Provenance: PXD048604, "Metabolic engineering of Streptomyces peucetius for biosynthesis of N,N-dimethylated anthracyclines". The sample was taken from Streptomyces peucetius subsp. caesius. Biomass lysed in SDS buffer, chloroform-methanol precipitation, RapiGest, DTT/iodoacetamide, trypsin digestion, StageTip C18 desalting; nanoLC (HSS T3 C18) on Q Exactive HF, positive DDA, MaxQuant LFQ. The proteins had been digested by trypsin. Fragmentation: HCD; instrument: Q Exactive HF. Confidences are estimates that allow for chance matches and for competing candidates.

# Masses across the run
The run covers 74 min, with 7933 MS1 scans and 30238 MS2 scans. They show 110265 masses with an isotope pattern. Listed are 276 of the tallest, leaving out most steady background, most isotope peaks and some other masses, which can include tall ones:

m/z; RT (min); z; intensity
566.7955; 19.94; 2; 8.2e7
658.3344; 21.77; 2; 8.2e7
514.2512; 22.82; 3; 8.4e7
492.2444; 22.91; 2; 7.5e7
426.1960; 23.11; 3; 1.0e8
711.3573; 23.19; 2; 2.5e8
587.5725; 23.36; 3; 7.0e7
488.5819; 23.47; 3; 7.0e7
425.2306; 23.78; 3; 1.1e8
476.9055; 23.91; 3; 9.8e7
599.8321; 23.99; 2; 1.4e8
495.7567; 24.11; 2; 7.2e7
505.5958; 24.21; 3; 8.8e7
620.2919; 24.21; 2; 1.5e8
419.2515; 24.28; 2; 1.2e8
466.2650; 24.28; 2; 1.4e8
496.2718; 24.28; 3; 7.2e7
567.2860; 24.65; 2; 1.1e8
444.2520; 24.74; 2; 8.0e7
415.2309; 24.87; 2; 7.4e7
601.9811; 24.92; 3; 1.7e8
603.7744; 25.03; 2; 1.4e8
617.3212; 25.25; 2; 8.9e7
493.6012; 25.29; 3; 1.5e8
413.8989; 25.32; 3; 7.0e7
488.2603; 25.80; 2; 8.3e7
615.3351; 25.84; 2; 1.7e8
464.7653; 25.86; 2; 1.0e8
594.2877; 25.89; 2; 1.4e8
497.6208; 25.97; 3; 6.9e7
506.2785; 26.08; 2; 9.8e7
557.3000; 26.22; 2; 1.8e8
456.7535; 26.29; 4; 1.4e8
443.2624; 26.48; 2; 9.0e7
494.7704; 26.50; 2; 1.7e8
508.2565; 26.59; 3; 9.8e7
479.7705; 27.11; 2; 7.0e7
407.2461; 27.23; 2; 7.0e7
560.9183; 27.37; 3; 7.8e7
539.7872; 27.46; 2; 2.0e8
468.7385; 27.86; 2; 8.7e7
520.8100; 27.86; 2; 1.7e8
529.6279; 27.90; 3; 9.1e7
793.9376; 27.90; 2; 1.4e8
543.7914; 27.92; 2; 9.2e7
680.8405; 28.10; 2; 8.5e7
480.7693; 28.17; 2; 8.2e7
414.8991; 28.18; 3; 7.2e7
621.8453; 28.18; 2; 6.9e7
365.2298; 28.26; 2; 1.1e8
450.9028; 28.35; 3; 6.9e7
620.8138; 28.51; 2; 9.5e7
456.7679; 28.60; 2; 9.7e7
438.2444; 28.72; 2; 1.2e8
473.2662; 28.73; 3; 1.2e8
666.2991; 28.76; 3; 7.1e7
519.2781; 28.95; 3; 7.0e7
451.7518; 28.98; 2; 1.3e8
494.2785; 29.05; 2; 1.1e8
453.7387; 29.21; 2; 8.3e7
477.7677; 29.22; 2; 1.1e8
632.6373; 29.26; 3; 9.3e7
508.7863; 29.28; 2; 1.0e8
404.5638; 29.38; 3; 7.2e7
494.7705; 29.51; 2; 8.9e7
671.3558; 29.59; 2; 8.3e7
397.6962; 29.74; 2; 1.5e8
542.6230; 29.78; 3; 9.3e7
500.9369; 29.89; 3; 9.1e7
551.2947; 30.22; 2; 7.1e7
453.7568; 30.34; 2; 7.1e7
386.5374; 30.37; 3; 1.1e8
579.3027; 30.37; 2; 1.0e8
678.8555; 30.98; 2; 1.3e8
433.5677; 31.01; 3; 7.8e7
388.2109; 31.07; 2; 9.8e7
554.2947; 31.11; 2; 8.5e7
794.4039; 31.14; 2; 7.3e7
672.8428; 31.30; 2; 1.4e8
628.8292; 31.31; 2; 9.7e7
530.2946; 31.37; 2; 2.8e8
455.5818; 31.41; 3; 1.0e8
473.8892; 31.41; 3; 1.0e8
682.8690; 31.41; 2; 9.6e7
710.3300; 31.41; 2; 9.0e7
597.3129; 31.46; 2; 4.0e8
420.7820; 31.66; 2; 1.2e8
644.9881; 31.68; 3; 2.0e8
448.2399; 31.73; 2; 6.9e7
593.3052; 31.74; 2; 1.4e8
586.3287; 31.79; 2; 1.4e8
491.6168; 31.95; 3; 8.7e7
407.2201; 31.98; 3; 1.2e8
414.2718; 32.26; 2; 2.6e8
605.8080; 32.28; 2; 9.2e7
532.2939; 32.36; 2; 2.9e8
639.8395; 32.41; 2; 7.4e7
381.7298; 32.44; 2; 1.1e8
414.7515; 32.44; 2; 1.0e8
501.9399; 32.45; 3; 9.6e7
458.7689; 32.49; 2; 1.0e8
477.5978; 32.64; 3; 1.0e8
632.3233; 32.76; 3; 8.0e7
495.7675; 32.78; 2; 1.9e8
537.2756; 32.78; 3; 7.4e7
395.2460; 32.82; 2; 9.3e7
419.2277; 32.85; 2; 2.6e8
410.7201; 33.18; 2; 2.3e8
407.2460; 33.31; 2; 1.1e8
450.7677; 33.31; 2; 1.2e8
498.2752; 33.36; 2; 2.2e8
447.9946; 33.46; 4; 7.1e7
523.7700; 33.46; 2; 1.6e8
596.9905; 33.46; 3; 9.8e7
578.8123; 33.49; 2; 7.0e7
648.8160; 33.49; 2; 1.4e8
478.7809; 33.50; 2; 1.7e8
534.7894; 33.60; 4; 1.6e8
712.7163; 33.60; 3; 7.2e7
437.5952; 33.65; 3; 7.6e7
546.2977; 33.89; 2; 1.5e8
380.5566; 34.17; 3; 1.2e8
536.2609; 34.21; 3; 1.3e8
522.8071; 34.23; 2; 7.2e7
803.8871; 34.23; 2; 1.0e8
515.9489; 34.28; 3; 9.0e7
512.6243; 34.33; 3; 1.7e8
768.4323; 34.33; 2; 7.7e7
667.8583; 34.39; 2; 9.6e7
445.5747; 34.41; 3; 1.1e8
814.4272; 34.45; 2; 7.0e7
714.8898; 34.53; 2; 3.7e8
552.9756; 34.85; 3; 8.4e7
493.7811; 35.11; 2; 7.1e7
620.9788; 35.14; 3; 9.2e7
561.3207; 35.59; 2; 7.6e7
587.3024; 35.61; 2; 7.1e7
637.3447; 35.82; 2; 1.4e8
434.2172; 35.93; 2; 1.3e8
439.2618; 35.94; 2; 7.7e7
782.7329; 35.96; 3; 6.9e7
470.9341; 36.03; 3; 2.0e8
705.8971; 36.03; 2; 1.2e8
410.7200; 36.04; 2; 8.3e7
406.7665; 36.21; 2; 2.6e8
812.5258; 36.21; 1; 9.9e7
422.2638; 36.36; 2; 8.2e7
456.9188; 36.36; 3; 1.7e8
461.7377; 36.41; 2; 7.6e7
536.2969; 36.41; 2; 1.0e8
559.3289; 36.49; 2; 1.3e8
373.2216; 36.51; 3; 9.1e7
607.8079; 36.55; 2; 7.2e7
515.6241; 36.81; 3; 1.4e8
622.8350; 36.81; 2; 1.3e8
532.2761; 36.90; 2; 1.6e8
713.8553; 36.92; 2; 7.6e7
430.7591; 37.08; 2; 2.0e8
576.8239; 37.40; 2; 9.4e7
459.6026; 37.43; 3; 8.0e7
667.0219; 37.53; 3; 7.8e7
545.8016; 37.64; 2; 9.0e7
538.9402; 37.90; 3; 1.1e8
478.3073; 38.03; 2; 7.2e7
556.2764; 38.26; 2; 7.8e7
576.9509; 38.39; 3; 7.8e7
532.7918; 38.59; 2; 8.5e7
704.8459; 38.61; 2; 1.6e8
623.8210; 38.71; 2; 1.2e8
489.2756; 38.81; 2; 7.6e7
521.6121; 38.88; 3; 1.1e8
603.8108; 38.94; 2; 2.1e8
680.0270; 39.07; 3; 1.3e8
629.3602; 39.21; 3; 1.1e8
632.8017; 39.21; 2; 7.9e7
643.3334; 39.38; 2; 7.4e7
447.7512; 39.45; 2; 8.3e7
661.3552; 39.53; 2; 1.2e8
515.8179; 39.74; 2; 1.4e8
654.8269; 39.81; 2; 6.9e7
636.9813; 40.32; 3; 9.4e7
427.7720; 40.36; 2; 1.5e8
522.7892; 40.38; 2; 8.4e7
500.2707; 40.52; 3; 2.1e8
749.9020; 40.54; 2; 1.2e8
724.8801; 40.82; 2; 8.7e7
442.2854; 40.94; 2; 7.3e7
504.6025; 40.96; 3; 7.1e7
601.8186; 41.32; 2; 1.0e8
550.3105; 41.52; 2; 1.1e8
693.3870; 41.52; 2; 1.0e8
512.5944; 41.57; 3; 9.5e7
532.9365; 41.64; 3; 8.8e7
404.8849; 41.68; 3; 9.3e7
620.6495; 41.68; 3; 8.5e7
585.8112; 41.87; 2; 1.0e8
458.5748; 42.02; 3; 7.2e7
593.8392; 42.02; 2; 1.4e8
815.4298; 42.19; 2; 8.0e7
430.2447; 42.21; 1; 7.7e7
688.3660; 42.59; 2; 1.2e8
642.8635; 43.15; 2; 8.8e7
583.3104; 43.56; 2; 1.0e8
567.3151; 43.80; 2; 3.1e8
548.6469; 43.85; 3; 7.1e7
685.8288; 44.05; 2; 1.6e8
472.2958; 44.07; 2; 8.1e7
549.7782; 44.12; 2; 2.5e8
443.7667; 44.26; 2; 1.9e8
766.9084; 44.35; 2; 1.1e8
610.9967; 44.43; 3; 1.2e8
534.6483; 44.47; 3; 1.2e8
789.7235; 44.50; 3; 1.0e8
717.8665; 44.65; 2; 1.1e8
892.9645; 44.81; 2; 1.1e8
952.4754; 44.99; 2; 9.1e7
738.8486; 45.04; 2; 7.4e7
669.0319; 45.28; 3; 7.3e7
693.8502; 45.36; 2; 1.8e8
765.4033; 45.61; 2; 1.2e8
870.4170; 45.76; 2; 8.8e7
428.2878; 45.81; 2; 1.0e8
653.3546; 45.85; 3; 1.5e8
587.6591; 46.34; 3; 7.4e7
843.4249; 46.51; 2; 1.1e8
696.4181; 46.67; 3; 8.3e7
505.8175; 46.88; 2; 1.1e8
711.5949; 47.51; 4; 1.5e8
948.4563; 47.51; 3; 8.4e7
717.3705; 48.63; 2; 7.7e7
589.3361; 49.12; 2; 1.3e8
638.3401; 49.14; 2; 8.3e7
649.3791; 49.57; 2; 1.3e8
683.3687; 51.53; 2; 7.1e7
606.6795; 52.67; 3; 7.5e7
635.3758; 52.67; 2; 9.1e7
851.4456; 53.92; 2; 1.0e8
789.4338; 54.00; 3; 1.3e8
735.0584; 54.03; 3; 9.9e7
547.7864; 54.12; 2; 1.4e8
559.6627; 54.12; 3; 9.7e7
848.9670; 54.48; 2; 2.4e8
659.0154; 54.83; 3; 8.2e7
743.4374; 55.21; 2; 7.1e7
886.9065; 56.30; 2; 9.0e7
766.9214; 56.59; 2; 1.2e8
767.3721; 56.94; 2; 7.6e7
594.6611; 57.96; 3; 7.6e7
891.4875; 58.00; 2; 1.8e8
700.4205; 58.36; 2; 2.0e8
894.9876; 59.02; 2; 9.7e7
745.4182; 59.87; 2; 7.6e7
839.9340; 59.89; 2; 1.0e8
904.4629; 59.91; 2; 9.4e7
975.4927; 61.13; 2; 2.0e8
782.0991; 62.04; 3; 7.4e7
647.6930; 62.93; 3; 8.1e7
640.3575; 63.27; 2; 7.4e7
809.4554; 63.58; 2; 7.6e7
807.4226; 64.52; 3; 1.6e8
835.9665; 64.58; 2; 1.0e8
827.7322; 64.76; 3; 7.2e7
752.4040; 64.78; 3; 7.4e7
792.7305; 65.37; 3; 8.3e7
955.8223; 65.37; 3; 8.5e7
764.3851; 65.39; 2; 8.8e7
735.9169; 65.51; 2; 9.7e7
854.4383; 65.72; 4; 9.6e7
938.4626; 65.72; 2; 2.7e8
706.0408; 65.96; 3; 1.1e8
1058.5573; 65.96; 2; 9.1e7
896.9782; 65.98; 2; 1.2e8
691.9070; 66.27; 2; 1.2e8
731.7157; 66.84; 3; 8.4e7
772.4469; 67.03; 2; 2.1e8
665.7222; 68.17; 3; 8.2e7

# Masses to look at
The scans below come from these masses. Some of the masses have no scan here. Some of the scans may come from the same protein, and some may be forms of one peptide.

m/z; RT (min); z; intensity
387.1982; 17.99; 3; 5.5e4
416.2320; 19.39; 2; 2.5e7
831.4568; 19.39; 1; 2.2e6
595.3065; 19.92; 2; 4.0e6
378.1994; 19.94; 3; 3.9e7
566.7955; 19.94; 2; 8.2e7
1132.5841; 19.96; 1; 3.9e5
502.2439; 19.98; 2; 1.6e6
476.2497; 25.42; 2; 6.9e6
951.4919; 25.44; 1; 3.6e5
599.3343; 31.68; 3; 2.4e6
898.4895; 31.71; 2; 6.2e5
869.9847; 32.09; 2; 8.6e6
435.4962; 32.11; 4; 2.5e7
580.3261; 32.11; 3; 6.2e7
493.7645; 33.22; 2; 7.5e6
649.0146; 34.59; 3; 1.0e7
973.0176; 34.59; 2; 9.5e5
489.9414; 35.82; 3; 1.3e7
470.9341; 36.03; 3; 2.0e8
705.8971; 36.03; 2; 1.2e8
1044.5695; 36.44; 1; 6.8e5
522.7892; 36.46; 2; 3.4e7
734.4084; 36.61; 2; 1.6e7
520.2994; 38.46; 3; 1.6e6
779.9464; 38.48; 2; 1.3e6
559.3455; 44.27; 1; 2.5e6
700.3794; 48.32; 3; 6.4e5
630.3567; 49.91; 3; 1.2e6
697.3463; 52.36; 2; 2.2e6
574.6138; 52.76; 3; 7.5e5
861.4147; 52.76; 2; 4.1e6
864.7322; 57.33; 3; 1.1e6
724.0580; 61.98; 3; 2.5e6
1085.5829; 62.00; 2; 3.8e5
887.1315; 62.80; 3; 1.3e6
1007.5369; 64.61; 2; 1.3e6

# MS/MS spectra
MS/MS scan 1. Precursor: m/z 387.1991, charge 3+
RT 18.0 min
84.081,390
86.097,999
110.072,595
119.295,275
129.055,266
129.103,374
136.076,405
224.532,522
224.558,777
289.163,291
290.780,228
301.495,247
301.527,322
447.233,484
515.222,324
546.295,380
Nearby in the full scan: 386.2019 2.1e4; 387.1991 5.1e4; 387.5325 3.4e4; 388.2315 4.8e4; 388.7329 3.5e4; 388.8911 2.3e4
Explained peaks: 289.16 = y3; 447.23 = y5; 546.30 = y6; 515.22 = b5
Candidates:
1. RDGDAVVSAGGR - highly likely

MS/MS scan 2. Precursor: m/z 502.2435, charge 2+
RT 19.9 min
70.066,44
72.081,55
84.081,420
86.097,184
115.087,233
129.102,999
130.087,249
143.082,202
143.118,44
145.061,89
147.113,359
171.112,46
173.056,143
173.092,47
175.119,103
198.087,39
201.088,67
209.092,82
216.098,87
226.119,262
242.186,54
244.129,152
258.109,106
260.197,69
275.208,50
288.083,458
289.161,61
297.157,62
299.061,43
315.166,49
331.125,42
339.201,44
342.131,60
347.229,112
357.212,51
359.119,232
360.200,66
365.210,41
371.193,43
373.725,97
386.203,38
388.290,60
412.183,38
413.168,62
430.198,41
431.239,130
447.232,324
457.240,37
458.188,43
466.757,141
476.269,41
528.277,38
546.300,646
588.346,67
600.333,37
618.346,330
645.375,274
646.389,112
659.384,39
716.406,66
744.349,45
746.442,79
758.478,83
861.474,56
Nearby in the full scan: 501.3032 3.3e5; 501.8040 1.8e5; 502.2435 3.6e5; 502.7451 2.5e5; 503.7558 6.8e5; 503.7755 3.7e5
Relative to scan 1, this peptide measures about 156.10 Da lighter. The peaks in common include scan 1's y3, y5 and y6. Shifted by that mass: scan 1's b5 to 359.12 (b4 here).
Explained peaks: 175.12 = y1; 289.16 = y3; 360.20 = y4; 447.23 = y5; 546.30 = y6; 645.38 = y7; 716.41 = y8; 173.06 = b2; 288.08 = b3; 359.12 = b4; 458.19 = b5; 145.06 = a2; 331.13 = a4; 198.09 = SAG-H2O internal; 216.10 = SAG internal; 315.17 = VSAG internal; 357.21 = AVVS internal; 72.08 = imm(V)
Candidates:
1. DGDAVVSAGGR - almost certain

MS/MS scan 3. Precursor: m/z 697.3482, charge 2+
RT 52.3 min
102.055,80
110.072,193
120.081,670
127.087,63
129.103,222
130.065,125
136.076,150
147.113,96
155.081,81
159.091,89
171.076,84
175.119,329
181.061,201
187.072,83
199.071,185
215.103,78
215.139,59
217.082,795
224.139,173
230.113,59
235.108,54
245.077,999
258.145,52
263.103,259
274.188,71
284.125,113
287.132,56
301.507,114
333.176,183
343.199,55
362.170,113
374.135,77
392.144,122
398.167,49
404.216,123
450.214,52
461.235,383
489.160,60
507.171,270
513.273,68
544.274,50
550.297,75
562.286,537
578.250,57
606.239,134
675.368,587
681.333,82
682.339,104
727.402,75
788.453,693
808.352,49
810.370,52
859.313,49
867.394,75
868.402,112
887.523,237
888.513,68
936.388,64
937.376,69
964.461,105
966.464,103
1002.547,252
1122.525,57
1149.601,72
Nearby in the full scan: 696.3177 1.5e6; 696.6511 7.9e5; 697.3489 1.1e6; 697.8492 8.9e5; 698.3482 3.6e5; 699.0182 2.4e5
Explained peaks: 147.11 = y1; 333.18 = y3; 404.22 = y4; 461.24 = y5; 562.29 = y6; 675.37 = y7; 788.45 = y8; 887.52 = y9; 1002.55 = y10; 1149.60 = y11; 245.08 = b2; 392.14 = b3; 507.17 = b4; 606.24 = b5; 129.10 = y1-H2O; 258.15 = y2-H2O; 544.27 = y6-H2O; 374.14 = b3-H2O; 489.16 = b4-H2O; 217.08 = a2; 578.25 = a5; 187.07 = GE internal; 215.10 = DV internal; 215.14 = LT internal; 230.11 = TGA internal; 235.11 = FD-CO internal; 263.10 = FD internal; 343.20 = LTGA internal; 362.17 = FDV internal; 102.06 = imm(E); 120.08 = imm(F)
Candidates:
1. DEFDVILTGAGEK - almost certain

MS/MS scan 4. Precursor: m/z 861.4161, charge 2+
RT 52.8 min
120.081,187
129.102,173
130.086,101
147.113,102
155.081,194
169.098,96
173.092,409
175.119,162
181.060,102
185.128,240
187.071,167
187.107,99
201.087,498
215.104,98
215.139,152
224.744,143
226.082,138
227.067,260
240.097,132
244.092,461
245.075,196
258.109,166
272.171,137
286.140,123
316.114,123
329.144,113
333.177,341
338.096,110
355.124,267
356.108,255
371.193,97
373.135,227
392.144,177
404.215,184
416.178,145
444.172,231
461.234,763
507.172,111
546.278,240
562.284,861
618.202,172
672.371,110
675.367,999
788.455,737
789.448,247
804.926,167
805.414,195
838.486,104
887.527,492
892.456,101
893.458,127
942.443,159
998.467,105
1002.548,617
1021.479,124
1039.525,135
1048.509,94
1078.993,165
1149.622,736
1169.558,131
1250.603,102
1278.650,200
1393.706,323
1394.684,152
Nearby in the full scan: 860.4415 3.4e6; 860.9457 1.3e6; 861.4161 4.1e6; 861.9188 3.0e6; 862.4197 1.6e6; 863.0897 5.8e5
Relative to scan 3, the neutral mass is about 328.14 Da heavier. Recurring here: scan 3's y4, y5, y6, y7, y8, y9, y10 and y11.
Explained peaks: 147.11 = y1; 333.18 = y3; 404.22 = y4; 461.23 = y5; 562.28 = y6; 675.37 = y7; 788.46 = y8; 887.53 = y9; 1002.55 = y10; 1149.62 = y11; 1278.65 = y12; 1393.71 = y13; 201.09 = b2; 329.14 = b3; 444.17 = b4; 129.10 = y1-H2O; 130.09 = y1-NH3; 173.09 = a2; 416.18 = a4; 187.07 = GE internal; 187.11 = DV-CO internal; 215.10 = DV internal; 215.14 = LT internal; 227.07 = DE-H2O internal; 240.10 = EQ-H2O internal; 244.09 = QD internal; 245.08 = DE internal; 258.11 = EQ internal; 355.12 = EQD-H2O internal; 373.14 = EQD internal; 392.14 = DEF internal; 507.17 = DEFD internal; 120.08 = imm(F)
Candidates:
1. AEQDEFDVILTGAGEK - almost certain

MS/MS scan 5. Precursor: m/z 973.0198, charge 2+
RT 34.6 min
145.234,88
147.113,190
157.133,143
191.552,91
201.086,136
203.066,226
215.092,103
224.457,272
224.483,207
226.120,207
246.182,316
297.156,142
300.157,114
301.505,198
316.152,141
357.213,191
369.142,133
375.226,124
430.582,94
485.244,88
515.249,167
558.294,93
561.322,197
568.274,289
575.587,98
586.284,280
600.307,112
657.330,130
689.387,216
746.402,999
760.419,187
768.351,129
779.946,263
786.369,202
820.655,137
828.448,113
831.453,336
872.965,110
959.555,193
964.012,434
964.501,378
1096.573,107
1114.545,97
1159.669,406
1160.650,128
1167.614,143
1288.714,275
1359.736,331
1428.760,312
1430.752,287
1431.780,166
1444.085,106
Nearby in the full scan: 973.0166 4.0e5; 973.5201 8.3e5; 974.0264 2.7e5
Explained peaks: 147.11 = y1; 246.18 = y2; 375.23 = y3; 561.32 = y5; 689.39 = y7; 760.42 = y8; 831.45 = y9; 959.56 = y10; 1159.67 = y12; 1288.71 = y13; 1359.74 = y14; 779.95 = y16(2+); 872.97 = y18(2+); 201.09 = b2; 515.25 = b5; 586.28 = b6; 657.33 = b7; 786.37 = b8; 357.21 = y3-H2O; 828.45 = y17-H2O(2+); 369.14 = b4-H2O; 568.27 = b6-H2O; 768.35 = b8-H2O; 1096.57 = b11-H2O; 1167.61 = b12-H2O; 964.01 = parent-H2O(2+); 964.50 = parent-NH3(2+); 316.15 = SVE internal
Candidates:
1. EAADKAAESLKAAGASVEVK - almost certain

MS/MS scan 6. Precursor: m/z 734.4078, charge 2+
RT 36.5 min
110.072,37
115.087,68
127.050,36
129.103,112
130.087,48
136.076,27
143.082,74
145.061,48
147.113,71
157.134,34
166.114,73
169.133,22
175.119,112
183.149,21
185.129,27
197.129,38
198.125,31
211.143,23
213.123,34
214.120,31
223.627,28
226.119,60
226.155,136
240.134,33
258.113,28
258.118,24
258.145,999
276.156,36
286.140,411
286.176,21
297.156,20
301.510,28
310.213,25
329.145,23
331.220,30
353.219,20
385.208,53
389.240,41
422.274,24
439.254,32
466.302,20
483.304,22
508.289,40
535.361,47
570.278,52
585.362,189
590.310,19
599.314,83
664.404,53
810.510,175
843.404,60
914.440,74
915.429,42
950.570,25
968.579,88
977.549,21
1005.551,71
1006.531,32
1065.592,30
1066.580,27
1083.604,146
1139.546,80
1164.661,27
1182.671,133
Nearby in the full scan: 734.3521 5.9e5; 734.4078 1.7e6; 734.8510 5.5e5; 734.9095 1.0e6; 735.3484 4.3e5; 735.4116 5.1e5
Explained peaks: 147.11 = y1; 276.16 = y2; 389.24 = y3; 585.36 = y5; 810.51 = y7; 968.58 = y9; 1083.60 = y10; 1182.67 = y11; 286.14 = b2; 385.21 = b3; 129.10 = y1-H2O; 130.09 = y1-NH3; 950.57 = y9-H2O; 1065.59 = y10-H2O; 1066.58 = y10-NH3; 1164.66 = y11-H2O; 145.06 = a1; 258.15 = a2; 169.13 = PV-CO internal; 197.13 = PV internal; 226.16 = PK internal; 310.21 = PVL internal; 422.27 = PKPV internal; 439.25 = PVLE internal; 535.36 = PKPVL internal; 664.40 = PKPVLE internal
Candidates:
1. [+57.0215]-DLVDGTPKPVLEK - more likely than not
2. D[+57.0215]LVDGTPKPVLEK - less likely
Positional isomers that this scan does not fully resolve.

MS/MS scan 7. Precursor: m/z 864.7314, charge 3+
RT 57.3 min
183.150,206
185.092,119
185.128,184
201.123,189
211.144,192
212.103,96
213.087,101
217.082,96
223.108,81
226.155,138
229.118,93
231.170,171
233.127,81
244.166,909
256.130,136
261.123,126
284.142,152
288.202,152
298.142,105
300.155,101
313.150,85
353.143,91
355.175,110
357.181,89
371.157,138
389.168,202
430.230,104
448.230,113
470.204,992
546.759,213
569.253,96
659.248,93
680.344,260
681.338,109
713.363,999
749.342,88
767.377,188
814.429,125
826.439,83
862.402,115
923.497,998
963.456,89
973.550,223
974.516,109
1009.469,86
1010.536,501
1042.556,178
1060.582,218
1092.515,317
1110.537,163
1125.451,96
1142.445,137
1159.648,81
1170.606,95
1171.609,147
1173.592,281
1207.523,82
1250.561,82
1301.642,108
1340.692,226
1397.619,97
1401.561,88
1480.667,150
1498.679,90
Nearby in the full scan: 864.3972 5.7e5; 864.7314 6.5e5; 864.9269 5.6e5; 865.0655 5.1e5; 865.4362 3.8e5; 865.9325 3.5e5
Explained peaks: 244.17 = y2; 430.23 = y4; 713.36 = y6; 357.18 = y6(2+); 826.44 = y7; 923.50 = y8; 1010.54 = y9; 1173.59 = y10; 1301.64 = y12; 185.13 = b2; 300.16 = b3; 226.16 = y2-H2O; 1250.56 = y24-H2O(2+); 313.15 = PNT internal; 355.18 = PWA internal; 470.20 = PWAD internal; 680.34 = PLPWAD internal
Candidates:
1. ALDNDEGPNTGGM[+15.9949]GAYSPLPWADPK via the M+3 peak - more likely than not
2. ALDN[+0.9840]DEGPNTGGM[+15.9949]GAYSPLPWADPK via the M+2 peak - less likely
The 1 Da shift has two readings: isotope or deamidation.

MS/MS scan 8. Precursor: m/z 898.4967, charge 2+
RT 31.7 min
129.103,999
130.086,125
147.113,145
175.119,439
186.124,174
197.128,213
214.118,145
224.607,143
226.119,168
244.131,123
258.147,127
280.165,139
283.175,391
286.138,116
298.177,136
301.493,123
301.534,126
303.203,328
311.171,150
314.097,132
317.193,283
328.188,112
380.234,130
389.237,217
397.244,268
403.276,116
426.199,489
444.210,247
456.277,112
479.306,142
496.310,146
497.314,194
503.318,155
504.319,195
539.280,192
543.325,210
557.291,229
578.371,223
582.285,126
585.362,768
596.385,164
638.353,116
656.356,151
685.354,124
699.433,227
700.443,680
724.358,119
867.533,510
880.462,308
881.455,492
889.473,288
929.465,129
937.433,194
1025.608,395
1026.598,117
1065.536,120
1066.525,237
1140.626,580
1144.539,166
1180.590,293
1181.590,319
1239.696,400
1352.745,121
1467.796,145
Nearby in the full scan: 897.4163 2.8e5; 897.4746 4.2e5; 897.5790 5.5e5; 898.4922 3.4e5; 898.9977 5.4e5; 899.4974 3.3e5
Explained peaks: 147.11 = y1; 389.24 = y3; 585.36 = y5; 867.53 = y7; 1025.61 = y9; 1140.63 = y10; 1239.70 = y11; 1467.80 = y13; 444.21 = b4; 557.29 = b5; 656.36 = b6; 929.47 = b9; 129.10 = y1-H2O; 130.09 = y1-NH3; 258.15 = y2-H2O; 311.17 = b3-H2O; 426.20 = b4-H2O; 539.28 = b5-H2O; 638.35 = b6-H2O; 889.47 = parent-H2O(2+); 328.19 = DLV internal
Candidates:
1. EAKDLVDGTPK[+57.0215]PVLEK - more likely than not

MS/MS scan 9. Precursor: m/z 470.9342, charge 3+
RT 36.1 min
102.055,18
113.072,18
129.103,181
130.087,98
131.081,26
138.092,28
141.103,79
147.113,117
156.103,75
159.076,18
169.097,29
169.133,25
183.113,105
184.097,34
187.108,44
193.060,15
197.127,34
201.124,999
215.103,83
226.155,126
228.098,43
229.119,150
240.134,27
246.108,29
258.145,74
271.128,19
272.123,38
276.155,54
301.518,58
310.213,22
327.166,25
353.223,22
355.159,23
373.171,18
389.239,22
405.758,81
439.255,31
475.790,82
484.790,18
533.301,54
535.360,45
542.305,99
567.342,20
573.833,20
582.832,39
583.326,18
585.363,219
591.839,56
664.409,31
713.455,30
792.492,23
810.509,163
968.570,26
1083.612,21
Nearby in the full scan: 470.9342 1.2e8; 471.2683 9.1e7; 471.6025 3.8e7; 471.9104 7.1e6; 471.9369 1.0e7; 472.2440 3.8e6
Explained peaks: 147.11 = y1; 276.16 = y2; 389.24 = y3; 585.36 = y5; 713.46 = y6; 810.51 = y7; 405.76 = y7(2+); 968.57 = y9; 484.79 = y9(2+); 1083.61 = y10; 542.31 = y10(2+); 591.84 = y11(2+); 229.12 = b2; 129.10 = y1-H2O; 130.09 = y1-NH3; 258.15 = y2-H2O; 567.34 = y5-H2O; 792.49 = y7-H2O; 475.79 = y9-H2O(2+); 533.30 = y10-H2O(2+); 582.83 = y11-H2O(2+); 583.33 = y11-NH3(2+); 201.12 = a2; 131.08 = GT-CO internal; 159.08 = GT internal; 169.13 = PV-CO internal; 187.11 = VD-CO internal; 197.13 = PV internal; 215.10 = VD internal; 226.16 = PK internal; 272.12 = VDG internal; 310.21 = PVL internal; 373.17 = VDGT internal; 439.26 = PVLE internal; 535.36 = PKPVL internal; 102.06 = imm(E)
Candidates:
1. DLVDGTPKPVLEK - almost certain

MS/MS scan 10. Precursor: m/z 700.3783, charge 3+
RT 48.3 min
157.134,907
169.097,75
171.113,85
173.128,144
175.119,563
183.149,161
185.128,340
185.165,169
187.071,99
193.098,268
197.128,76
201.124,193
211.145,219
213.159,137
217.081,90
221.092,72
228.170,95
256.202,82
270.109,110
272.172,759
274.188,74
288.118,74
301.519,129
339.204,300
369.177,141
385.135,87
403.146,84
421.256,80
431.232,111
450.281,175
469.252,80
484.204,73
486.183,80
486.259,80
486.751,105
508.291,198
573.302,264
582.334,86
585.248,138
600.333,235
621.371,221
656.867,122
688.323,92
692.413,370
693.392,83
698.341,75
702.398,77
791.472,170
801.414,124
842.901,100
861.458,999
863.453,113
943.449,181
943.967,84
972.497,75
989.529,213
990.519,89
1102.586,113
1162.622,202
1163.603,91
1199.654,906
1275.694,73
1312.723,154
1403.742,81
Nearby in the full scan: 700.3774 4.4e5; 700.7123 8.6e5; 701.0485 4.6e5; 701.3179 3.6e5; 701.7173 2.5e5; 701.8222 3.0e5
Explained peaks: 175.12 = y1; 450.28 = y3; 861.46 = y7; 431.23 = y7(2+); 989.53 = y8; 1102.59 = y9; 1199.65 = y10; 600.33 = y10(2+); 1312.72 = y11; 656.87 = y11(2+); 185.13 = b2; 688.32 = b7; 972.50 = y8-NH3; 486.26 = y8-H2O(2+); 486.75 = y8-NH3(2+); 157.13 = a2; 169.10 = PA internal; 173.13 = TV-CO internal; 183.15 = LP-CO internal; 185.17 = VL-CO internal; 187.07 = GE internal; 201.12 = TV internal; 211.15 = LP internal; 213.16 = VL internal; 217.08 = TD internal; 270.11 = GET-H2O internal; 288.12 = GET internal; 339.20 = PLQ internal; 403.15 = TDGE internal
Candidates:
1. AITDGETVLPLQPAQDFKR - almost certain

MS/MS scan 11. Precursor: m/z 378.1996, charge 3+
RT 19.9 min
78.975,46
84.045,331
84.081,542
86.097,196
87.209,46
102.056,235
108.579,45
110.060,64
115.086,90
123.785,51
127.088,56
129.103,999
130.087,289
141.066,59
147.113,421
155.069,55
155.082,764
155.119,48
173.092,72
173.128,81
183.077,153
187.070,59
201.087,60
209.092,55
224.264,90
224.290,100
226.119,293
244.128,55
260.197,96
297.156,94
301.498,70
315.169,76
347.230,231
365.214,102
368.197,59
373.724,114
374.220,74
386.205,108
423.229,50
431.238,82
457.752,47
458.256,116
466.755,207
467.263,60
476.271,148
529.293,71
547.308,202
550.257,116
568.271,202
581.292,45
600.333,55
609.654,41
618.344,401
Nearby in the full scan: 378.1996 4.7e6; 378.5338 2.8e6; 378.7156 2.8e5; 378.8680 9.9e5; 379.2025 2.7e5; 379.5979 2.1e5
Compared with scan 5, this peptide measures about 812.45 Da lighter. The peaks in common include scan 5's b2 and y1. Shifted by that mass, divided by the ion's charge: that scan's y12 to 347.23 (y3 here), y13 to 476.27 (y4 here), y16(2+) to 373.72 (y7(2+) here).
Explained peaks: 147.11 = y1; 260.20 = y2; 347.23 = y3; 476.27 = y4; 547.31 = y5; 618.34 = y6; 373.72 = y7(2+); 431.24 = y8(2+); 466.76 = y9(2+); 201.09 = b2; 129.10 = y1-H2O; 130.09 = y1-NH3; 458.26 = y4-H2O; 529.29 = y5-H2O; 600.33 = y6-H2O; 365.21 = y7-NH3(2+); 457.75 = y9-H2O(2+); 183.08 = b2-H2O; 568.27 = b6-H2O; 102.06 = a1; 173.09 = a2; 244.13 = a3; 187.07 = AD internal; 315.17 = ADK internal; 386.21 = AADK internal; 84.05 = imm(E-H2O); 84.08 = imm(K-NH3); 86.10 = imm(L/I)
Candidates:
1. EAADKAAESLK - almost certain

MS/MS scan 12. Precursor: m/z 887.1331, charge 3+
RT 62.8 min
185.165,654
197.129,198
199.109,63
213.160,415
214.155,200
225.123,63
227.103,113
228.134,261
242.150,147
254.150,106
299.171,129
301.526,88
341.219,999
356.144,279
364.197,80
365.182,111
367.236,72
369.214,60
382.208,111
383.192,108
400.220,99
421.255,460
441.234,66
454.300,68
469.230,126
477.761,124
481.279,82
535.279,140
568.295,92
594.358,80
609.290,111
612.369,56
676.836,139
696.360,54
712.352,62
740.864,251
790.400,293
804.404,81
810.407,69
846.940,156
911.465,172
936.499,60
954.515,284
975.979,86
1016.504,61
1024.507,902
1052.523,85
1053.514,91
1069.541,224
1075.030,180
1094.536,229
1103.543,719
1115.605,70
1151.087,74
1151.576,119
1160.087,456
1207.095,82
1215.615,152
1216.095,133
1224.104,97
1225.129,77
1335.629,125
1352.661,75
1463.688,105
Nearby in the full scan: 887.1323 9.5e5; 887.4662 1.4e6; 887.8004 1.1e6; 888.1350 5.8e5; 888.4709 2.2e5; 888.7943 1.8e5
Explained peaks: 421.26 = y3; 954.52 = y7; 477.76 = y7(2+); 1069.54 = y8; 535.28 = y8(2+); 1352.66 = y11; 676.84 = y11(2+); 712.35 = y12(2+); 740.86 = y13(2+); 790.40 = y14(2+); 846.94 = y15(2+); 911.47 = y16(2+); 975.98 = y17(2+); 1024.51 = y18(2+); 1075.03 = y19(2+); 1103.54 = y20(2+); 1160.09 = y21(2+); 1224.10 = y22(2+); 213.16 = b2; 341.22 = b3; 454.30 = b4; 612.37 = b6; 936.50 = y7-H2O; 1052.52 = y8-NH3; 1335.63 = y11-NH3; 1463.69 = y13-NH3; 1094.54 = y20-H2O(2+); 1151.09 = y21-H2O(2+); 1151.58 = y21-NH3(2+); 1215.62 = y22-NH3(2+); 594.36 = b6-H2O; 185.17 = a2; 199.11 = TP internal; 214.16 = QL-CO internal; 227.10 = PE internal; 228.13 = VQ internal; 242.15 = QL internal; 299.17 = QLG internal; 356.14 = PEE internal; 369.21 = LGTP internal; 400.22 = QLGT internal; 469.23 = PEEI internal; 568.30 = PEEIV internal
Candidates:
1. IVQLGTPEEIVGAPADDYVRDFVR - almost certain

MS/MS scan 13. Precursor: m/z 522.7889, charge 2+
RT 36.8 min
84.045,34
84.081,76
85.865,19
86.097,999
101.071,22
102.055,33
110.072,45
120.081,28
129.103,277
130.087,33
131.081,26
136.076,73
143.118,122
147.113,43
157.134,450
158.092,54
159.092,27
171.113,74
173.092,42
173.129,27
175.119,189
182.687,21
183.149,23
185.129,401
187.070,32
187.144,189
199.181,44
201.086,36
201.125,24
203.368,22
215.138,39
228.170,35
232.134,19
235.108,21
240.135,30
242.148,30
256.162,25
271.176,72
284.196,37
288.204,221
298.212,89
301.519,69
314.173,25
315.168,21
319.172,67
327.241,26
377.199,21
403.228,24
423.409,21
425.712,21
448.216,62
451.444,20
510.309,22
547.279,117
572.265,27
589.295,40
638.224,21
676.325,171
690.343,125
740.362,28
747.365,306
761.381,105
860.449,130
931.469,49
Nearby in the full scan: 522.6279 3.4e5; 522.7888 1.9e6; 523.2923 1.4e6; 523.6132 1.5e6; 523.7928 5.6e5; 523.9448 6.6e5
Explained peaks: 175.12 = y1; 319.17 = y3; 448.22 = y4; 547.28 = y5; 676.33 = y6; 747.37 = y7; 860.45 = y8; 185.13 = b2; 298.21 = b3; 158.09 = y1-NH3; 157.13 = a2; 173.09 = AE-CO internal; 201.09 = AE internal; 314.17 = LAE internal; 84.05 = imm(E-H2O); 86.10 = imm(L/I); 102.06 = imm(E)
Candidates:
1. ALLAEVESGR - almost certain
Likely interfering peptide: IGLATADDIR [z=2] - 171.11 = b2; 284.20 = b3; 288.20 = y2; 403.23 = y3; 589.30 = y5; 690.34 = y6; 761.38 = y7

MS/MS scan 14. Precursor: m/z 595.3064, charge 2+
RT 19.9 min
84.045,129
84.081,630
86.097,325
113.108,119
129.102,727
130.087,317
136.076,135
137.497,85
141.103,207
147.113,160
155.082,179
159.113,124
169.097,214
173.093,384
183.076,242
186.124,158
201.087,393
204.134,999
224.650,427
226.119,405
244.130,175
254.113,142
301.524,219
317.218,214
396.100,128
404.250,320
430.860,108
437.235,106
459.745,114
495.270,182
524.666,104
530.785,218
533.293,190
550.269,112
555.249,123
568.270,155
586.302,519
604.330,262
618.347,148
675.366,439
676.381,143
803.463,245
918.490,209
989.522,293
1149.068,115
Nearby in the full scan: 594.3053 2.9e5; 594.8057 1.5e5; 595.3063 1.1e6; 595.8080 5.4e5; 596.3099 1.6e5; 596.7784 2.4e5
Explained peaks: no ion series assigned
Candidates: unknown

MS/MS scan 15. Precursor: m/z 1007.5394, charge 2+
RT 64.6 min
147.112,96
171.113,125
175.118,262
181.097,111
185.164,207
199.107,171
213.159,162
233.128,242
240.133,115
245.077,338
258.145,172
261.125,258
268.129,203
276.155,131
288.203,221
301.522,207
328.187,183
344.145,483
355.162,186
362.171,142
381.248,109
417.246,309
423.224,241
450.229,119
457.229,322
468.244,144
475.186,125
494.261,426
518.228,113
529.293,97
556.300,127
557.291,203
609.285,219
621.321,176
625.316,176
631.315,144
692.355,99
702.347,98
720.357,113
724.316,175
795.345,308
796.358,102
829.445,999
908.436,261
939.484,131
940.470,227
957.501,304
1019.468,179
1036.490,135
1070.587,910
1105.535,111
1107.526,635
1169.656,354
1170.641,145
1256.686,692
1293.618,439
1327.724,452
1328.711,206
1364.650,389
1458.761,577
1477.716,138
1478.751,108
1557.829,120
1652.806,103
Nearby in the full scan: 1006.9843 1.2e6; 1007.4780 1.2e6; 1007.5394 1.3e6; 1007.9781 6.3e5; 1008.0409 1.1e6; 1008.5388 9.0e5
Explained peaks: 175.12 = y1; 288.20 = y2; 417.25 = y3; 829.45 = y7; 957.50 = y8; 1070.59 = y9; 1169.66 = y10; 1256.69 = y11; 1327.72 = y12; 1458.76 = y13; 1557.83 = y14; 213.16 = b2; 328.19 = b3; 457.23 = b4; 556.30 = b5; 939.48 = y8-H2O; 940.47 = y8-NH3; 185.16 = a2; 171.11 = PT-CO internal; 181.10 = PT-H2O internal; 199.11 = PT internal; 240.13 = ASV-H2O internal; 245.08 = DE internal; 258.15 = ASV internal; 344.15 = VDE internal; 475.19 = DEVM internal
Candidates:
1. LVDEVMASVLQPTVDELR - highly likely

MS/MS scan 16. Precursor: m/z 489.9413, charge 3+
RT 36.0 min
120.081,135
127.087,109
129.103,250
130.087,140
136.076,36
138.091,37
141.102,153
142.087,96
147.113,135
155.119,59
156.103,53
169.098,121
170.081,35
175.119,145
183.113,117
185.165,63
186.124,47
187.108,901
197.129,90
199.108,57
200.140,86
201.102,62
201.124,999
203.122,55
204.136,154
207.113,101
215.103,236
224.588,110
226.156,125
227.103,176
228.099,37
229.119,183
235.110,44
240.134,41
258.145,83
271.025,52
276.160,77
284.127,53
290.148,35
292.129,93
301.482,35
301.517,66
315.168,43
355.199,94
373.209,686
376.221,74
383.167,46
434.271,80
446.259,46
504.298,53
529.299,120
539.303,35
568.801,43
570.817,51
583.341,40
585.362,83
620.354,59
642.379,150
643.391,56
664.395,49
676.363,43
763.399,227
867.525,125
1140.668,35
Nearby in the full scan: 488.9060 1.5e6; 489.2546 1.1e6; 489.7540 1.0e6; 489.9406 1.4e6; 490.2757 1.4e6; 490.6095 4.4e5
Explained peaks: 147.11 = y1; 276.16 = y2; 585.36 = y5; 867.53 = y7; 434.27 = y7(2+); 570.82 = y10(2+); 620.35 = y11(2+); 229.12 = b2; 129.10 = y1-H2O; 130.09 = y1-NH3; 258.15 = y2-H2O; 504.30 = y9-H2O(2+); 201.12 = a2
Candidates:
1. DLVDGTPK[+57.0215]PVLEK - about even
2. DLVDGTPKPVLE[+57.0215]K - less likely
Positional isomers that this scan does not fully resolve.

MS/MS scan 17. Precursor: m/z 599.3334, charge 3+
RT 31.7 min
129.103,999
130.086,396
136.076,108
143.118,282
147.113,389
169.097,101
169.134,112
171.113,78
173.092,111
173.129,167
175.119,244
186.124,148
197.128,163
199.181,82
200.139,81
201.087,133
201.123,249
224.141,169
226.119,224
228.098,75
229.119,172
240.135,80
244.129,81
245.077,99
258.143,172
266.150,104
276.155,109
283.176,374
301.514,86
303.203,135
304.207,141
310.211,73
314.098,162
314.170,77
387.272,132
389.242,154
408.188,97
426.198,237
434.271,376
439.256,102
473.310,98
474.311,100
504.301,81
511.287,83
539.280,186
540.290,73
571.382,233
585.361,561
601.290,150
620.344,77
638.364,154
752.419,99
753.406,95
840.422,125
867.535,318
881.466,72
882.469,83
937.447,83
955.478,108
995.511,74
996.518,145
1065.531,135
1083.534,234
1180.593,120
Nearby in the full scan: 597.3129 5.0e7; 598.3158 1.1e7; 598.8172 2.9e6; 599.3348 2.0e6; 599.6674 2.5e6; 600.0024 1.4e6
Explained peaks: 147.11 = y1; 276.16 = y2; 389.24 = y3; 585.36 = y5; 867.54 = y7; 434.27 = y7(2+); 620.34 = y11(2+); 201.09 = b2; 129.10 = y1-H2O; 130.09 = y1-NH3; 258.14 = y2-H2O; 504.30 = y9-H2O(2+); 426.20 = b4-H2O; 539.28 = b5-H2O; 752.42 = b14-NH3(2+); 173.09 = a2; 310.21 = PVL internal; 439.26 = PVLE internal
Candidates:
1. EAKDLVDGTPK[+57.0215]PVLEK - about even

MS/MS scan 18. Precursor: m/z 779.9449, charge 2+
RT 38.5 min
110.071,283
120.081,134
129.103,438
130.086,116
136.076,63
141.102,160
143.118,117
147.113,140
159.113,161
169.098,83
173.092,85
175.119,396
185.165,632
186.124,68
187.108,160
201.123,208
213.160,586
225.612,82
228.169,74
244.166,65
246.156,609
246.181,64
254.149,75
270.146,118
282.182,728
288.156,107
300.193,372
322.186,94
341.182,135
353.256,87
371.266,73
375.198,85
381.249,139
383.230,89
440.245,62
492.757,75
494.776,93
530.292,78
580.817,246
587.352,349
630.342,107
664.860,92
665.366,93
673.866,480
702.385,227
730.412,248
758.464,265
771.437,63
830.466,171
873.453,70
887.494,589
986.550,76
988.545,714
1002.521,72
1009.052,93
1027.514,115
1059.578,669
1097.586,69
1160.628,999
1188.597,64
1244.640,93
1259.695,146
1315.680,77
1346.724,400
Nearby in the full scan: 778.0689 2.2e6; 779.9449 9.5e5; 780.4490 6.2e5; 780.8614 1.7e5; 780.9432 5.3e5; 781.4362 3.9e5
Explained peaks: 175.12 = y1; 246.16 = y2; 375.20 = y3; 587.35 = y5; 702.39 = y6; 830.47 = y7; 887.49 = y8; 988.55 = y9; 494.78 = y9(2+); 1059.58 = y10; 530.29 = y10(2+); 1160.63 = y11; 580.82 = y11(2+); 1259.70 = y12; 630.34 = y12(2+); 1346.72 = y13; 673.87 = y13(2+); 730.41 = y14(2+); 213.16 = b2; 300.19 = b3; 664.86 = y13-H2O(2+); 282.18 = b3-H2O; 381.25 = b4-H2O; 185.17 = a2; 771.44 = parent-NH3(2+); 159.11 = SV-CO internal; 169.10 = SV-H2O internal; 173.09 = TA internal; 186.12 = GK internal; 187.11 = SV internal; 201.12 = LS internal; 270.15 = SVT-H2O internal; 288.16 = SVT internal; 665.37 = y13-H2O(2+)+i
Candidates:
1. VLSVTATGKDLVEAR - almost certain

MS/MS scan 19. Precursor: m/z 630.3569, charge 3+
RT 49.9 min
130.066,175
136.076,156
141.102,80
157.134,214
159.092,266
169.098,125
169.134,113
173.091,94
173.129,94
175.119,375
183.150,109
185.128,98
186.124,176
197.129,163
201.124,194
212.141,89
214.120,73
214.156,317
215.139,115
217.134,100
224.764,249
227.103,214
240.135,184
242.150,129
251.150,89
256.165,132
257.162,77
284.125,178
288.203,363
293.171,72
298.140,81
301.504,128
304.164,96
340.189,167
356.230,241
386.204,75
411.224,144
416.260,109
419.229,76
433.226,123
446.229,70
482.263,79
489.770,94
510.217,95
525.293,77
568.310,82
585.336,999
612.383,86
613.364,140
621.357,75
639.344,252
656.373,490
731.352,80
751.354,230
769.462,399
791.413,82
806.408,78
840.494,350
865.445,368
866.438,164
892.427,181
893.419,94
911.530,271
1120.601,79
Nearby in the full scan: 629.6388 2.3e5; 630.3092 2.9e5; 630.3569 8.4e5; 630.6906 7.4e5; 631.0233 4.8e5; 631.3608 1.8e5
Explained peaks: 175.12 = y1; 288.20 = y2; 585.34 = y5; 293.17 = y5(2+); 656.37 = y6; 769.46 = y7; 840.49 = y8; 911.53 = y9; 257.16 = b3; 356.23 = b4; 639.34 = b7; 865.45 = b9; 433.23 = b9(2+); 489.77 = b10(2+); 525.29 = b11(2+); 1120.60 = b12; 568.31 = y5-NH3; 240.14 = b3-NH3; 141.10 = PA-CO internal; 157.13 = LA-CO internal; 169.10 = PA internal; 169.13 = VP-CO internal; 185.13 = LA internal; 186.12 = GK internal; 197.13 = VP internal; 227.10 = PE internal; 256.17 = LAA internal; 284.13 = PAD internal; 298.14 = PAE internal; 340.19 = PEL internal; 411.22 = PELA internal; 482.26 = PELAA internal; 510.22 = PADPE internal
Candidates:
1. AGKVPADPELAALAPAELR - almost certain

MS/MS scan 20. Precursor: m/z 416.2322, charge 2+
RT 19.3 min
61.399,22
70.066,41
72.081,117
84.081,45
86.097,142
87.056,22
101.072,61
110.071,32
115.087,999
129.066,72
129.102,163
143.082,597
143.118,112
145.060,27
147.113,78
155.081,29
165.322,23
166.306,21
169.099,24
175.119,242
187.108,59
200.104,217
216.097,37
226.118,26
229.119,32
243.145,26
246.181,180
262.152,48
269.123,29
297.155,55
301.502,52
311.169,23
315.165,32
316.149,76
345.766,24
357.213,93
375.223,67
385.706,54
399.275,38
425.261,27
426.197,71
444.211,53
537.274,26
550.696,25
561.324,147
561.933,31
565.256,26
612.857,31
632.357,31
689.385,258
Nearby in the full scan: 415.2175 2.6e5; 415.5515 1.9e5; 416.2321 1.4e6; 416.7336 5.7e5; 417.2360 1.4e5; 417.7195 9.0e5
Relative to scan 5, the neutral mass is about 1113.58 Da lighter. The peaks in common include scan 5's y1, y2, y3, y5 and y7.
Explained peaks: 147.11 = y1; 246.18 = y2; 375.22 = y3; 561.32 = y5; 632.36 = y6; 689.39 = y7; 143.08 = b2; 200.10 = b3; 129.10 = y1-H2O; 357.21 = y3-H2O; 115.09 = a2; 101.07 = AG-CO internal; 129.07 = AG internal; 169.10 = SV-H2O internal; 187.11 = SV internal; 216.10 = GAS internal; 229.12 = VE internal; 315.17 = GASV internal; 316.15 = SVE internal; 72.08 = imm(V); 84.08 = imm(K-NH3)
Candidates:
1. AAGASVEVK - almost certain

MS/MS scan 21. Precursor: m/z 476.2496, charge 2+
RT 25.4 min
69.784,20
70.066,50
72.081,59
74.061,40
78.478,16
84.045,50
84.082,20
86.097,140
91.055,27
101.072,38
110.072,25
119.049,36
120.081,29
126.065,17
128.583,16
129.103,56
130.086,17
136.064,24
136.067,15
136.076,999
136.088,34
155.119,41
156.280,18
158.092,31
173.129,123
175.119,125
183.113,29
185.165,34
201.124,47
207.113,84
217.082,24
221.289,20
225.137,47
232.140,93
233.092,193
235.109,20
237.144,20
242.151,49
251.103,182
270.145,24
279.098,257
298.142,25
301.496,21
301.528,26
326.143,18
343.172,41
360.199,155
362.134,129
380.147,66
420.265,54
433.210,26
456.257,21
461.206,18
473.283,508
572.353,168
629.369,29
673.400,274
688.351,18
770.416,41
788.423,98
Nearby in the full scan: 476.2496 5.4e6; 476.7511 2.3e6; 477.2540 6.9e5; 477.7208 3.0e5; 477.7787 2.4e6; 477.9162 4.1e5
Explained peaks: 175.12 = y1; 232.14 = y2; 360.20 = y3; 473.28 = y4; 237.14 = y4(2+); 572.35 = y5; 673.40 = y6; 788.42 = y7; 279.10 = b2; 380.15 = b3; 158.09 = y1-NH3; 343.17 = y3-NH3; 456.26 = y4-NH3; 770.42 = y7-H2O; 362.13 = b3-H2O; 461.21 = b4-H2O; 251.10 = a2; 173.13 = TV-CO internal; 183.11 = TV-H2O internal; 201.12 = TV internal; 217.08 = DT internal; 242.15 = IQ internal; 72.08 = imm(V); 74.06 = imm(T); 84.05 = imm(Q-NH3); 86.10 = imm(L/I); 101.07 = imm(Q); 136.08 = imm(Y)
Candidates:
1. YDTVIQGR - almost certain

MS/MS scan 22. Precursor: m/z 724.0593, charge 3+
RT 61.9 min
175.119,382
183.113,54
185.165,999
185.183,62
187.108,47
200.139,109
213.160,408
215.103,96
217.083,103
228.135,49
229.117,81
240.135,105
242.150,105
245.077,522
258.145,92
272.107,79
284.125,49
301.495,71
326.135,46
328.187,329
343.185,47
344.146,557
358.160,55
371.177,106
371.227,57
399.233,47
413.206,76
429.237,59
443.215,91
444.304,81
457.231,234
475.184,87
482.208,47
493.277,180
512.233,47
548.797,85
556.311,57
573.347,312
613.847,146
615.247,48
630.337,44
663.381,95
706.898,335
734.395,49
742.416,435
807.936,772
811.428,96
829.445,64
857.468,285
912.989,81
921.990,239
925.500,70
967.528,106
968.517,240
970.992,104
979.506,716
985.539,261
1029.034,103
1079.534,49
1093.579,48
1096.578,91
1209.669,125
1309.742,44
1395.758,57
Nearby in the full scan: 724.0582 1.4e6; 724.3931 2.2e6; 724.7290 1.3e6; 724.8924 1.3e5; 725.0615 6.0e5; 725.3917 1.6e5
Compared with scan 15, the neutral mass is about 156.09 Da heavier. Shared peaks include that scan's b2, b3, b4 and y1. Shifted by that mass: scan 15's y2 to 444.30 (y3 here), y3 to 573.35 (y4 here), y7 to 985.54 (y8 here).
Explained peaks: 175.12 = y1; 444.30 = y3; 573.35 = y4; 985.54 = y8; 493.28 = y8(2+); 613.85 = y10(2+); 663.38 = y11(2+); 706.90 = y12(2+); 742.42 = y13(2+); 807.94 = y14(2+); 857.47 = y15(2+); 921.99 = y16(2+); 979.51 = y17(2+); 1029.03 = y18(2+); 213.16 = b2; 328.19 = b3; 457.23 = b4; 967.53 = y8-H2O; 968.52 = y8-NH3; 1096.58 = y9-NH3; 548.80 = y9-NH3(2+); 1209.67 = y10-NH3; 1395.76 = y12-NH3; 912.99 = y16-H2O(2+); 970.99 = y17-NH3(2+); 185.17 = a2; 429.24 = a4; 187.11 = SV internal; 215.10 = VD internal; 217.08 = DE-CO internal; 229.12 = EV internal; 240.14 = ASV-H2O internal; 242.15 = LQ internal; 245.08 = DE internal; 258.15 = ASV internal; 326.14 = VDE-H2O internal; 344.15 = VDE internal; 358.16 = DEL internal; 371.23 = ASVL internal; 399.23 = ELR internal; 413.21 = PTVD internal; 443.22 = VDEV internal; 475.18 = DEVM internal
Candidates:
1. LVDEVMASVLQPTVDELRR - almost certain

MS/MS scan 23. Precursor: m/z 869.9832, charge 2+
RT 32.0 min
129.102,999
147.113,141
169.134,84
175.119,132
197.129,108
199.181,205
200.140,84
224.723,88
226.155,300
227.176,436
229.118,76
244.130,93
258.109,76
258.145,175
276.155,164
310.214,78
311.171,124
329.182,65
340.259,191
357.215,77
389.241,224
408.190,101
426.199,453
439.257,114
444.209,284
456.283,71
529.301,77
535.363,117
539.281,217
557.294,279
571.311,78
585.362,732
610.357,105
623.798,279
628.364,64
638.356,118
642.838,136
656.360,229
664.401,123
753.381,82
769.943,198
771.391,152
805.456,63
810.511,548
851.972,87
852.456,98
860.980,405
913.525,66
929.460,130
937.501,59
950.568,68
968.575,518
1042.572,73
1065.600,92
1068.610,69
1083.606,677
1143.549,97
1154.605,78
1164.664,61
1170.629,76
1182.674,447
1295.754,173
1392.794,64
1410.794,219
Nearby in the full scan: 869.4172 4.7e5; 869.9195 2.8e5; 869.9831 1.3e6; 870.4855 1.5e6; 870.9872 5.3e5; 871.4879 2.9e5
Compared with scan 9, the neutral mass is about 328.17 Da heavier. Recurring here: that scan's y1, y2, y3, y5, y7, y9 and y10. Moved by the same mass: that scan's b2 to 557.29 (b5 here).
Explained peaks: 147.11 = y1; 276.16 = y2; 389.24 = y3; 585.36 = y5; 810.51 = y7; 456.28 = y8(2+); 968.58 = y9; 1083.61 = y10; 1182.67 = y11; 1295.75 = y12; 1410.79 = y13; 769.94 = y14(2+); 805.46 = y15(2+); 329.18 = b3; 444.21 = b4; 557.29 = b5; 656.36 = b6; 771.39 = b7; 929.46 = b9; 1154.61 = b11; 129.10 = y1-H2O; 258.15 = y2-H2O; 950.57 = y9-H2O; 1065.60 = y10-H2O; 1164.66 = y11-H2O; 311.17 = b3-H2O; 426.20 = b4-H2O; 539.28 = b5-H2O; 638.36 = b6-H2O; 753.38 = b7-H2O; 529.30 = a5; 628.36 = a6; 860.98 = parent-H2O(2+); 169.13 = PV-CO internal; 197.13 = PV internal; 200.14 = AK internal; 226.16 = PK internal; 229.12 = DL internal; 244.13 = KD internal; 310.21 = PVL internal; 357.22 = KDL internal; 439.26 = PVLE internal; 535.36 = PKPVL internal; 664.40 = PKPVLE internal
Candidates:
1. EAKDLVDGTPKPVLEK - almost certain

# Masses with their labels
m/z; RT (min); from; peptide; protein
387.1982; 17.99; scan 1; RDGDAVVSAGGR; purD
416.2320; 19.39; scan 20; AAGASVEVK; rplL
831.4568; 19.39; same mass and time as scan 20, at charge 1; AAGASVEVK; rplL
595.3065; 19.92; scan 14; unlabelled; -
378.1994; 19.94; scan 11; EAADKAAESLK; rplL
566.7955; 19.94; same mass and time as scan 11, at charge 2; EAADKAAESLK; rplL
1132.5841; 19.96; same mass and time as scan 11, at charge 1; EAADKAAESLK; rplL
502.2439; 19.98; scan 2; DGDAVVSAGGR; purD
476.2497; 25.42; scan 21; YDTVIQGR; -
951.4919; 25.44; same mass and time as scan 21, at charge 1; YDTVIQGR; -
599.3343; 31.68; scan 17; EAKDLVDGTPK[+57.0215]PVLEK (only a guess); rplL, if the peptide is right
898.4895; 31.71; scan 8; EAKDLVDGTPK[+57.0215]PVLEK (uncertain); rplL, if the peptide is right
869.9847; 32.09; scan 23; EAKDLVDGTPKPVLEK; rplL
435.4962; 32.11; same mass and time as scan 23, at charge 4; EAKDLVDGTPKPVLEK; rplL
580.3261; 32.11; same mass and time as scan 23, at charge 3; EAKDLVDGTPKPVLEK; rplL
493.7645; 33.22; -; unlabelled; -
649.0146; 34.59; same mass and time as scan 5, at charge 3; EAADKAAESLKAAGASVEVK; rplL
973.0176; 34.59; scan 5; EAADKAAESLKAAGASVEVK; rplL
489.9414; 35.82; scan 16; DLVDGTPK[+57.0215]PVLEK (only a guess); rplL, if the peptide is right
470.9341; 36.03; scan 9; DLVDGTPKPVLEK; rplL
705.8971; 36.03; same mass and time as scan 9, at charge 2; DLVDGTPKPVLEK; rplL
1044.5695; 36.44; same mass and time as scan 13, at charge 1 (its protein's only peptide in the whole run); ALLAEVESGR; 2-hydroxyacid dehydrogenase (A0ABY6IF72) (rests on one peptide)
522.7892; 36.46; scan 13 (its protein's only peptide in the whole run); ALLAEVESGR; 2-hydroxyacid dehydrogenase (A0ABY6IF72) (rests on one peptide)
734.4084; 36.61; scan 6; [+57.0215]-DLVDGTPKPVLEK (uncertain); rplL, if the peptide is right
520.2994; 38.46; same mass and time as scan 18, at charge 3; VLSVTATGKDLVEAR; purD
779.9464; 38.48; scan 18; VLSVTATGKDLVEAR; purD
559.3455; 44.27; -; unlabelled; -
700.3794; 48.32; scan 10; AITDGETVLPLQPAQDFKR; purD
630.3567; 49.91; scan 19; AGKVPADPELAALAPAELR; -
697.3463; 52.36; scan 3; DEFDVILTGAGEK; rplL
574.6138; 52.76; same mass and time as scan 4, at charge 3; AEQDEFDVILTGAGEK; rplL
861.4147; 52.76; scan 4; AEQDEFDVILTGAGEK; rplL
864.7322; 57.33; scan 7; ALDNDEGPNTGGM[+15.9949]GAYSPLPWADPK via the M+3 peak (uncertain); purD
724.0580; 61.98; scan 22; LVDEVMASVLQPTVDELRR; purD
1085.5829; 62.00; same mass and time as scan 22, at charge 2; LVDEVMASVLQPTVDELRR; purD
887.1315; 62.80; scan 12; IVQLGTPEEIVGAPADDYVRDFVR; Glycine betaine/L-proline ABC transporter ATP-binding protein (A0ABY6IDD2)
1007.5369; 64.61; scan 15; LVDEVMASVLQPTVDELR; purD

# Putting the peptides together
- Scans 1, 2, 7, 10, 15, 18 and 22: 7 peptides of Phosphoribosylamine--glycine ligase (purD, A0ABY6IAW5). These scans cover residues 187-249 and 362-388 of its 416 residues.
- Scans 3, 4, 5, 9, 11, 20 and 23: 7 peptides of Large ribosomal subunit protein bL12 (rplL, A0ABY6I9Y2). These scans cover residues 56-71, 89-104 and 108-127 of its 127 residues. Scans 6, 8, 16 and 17 may belong here too.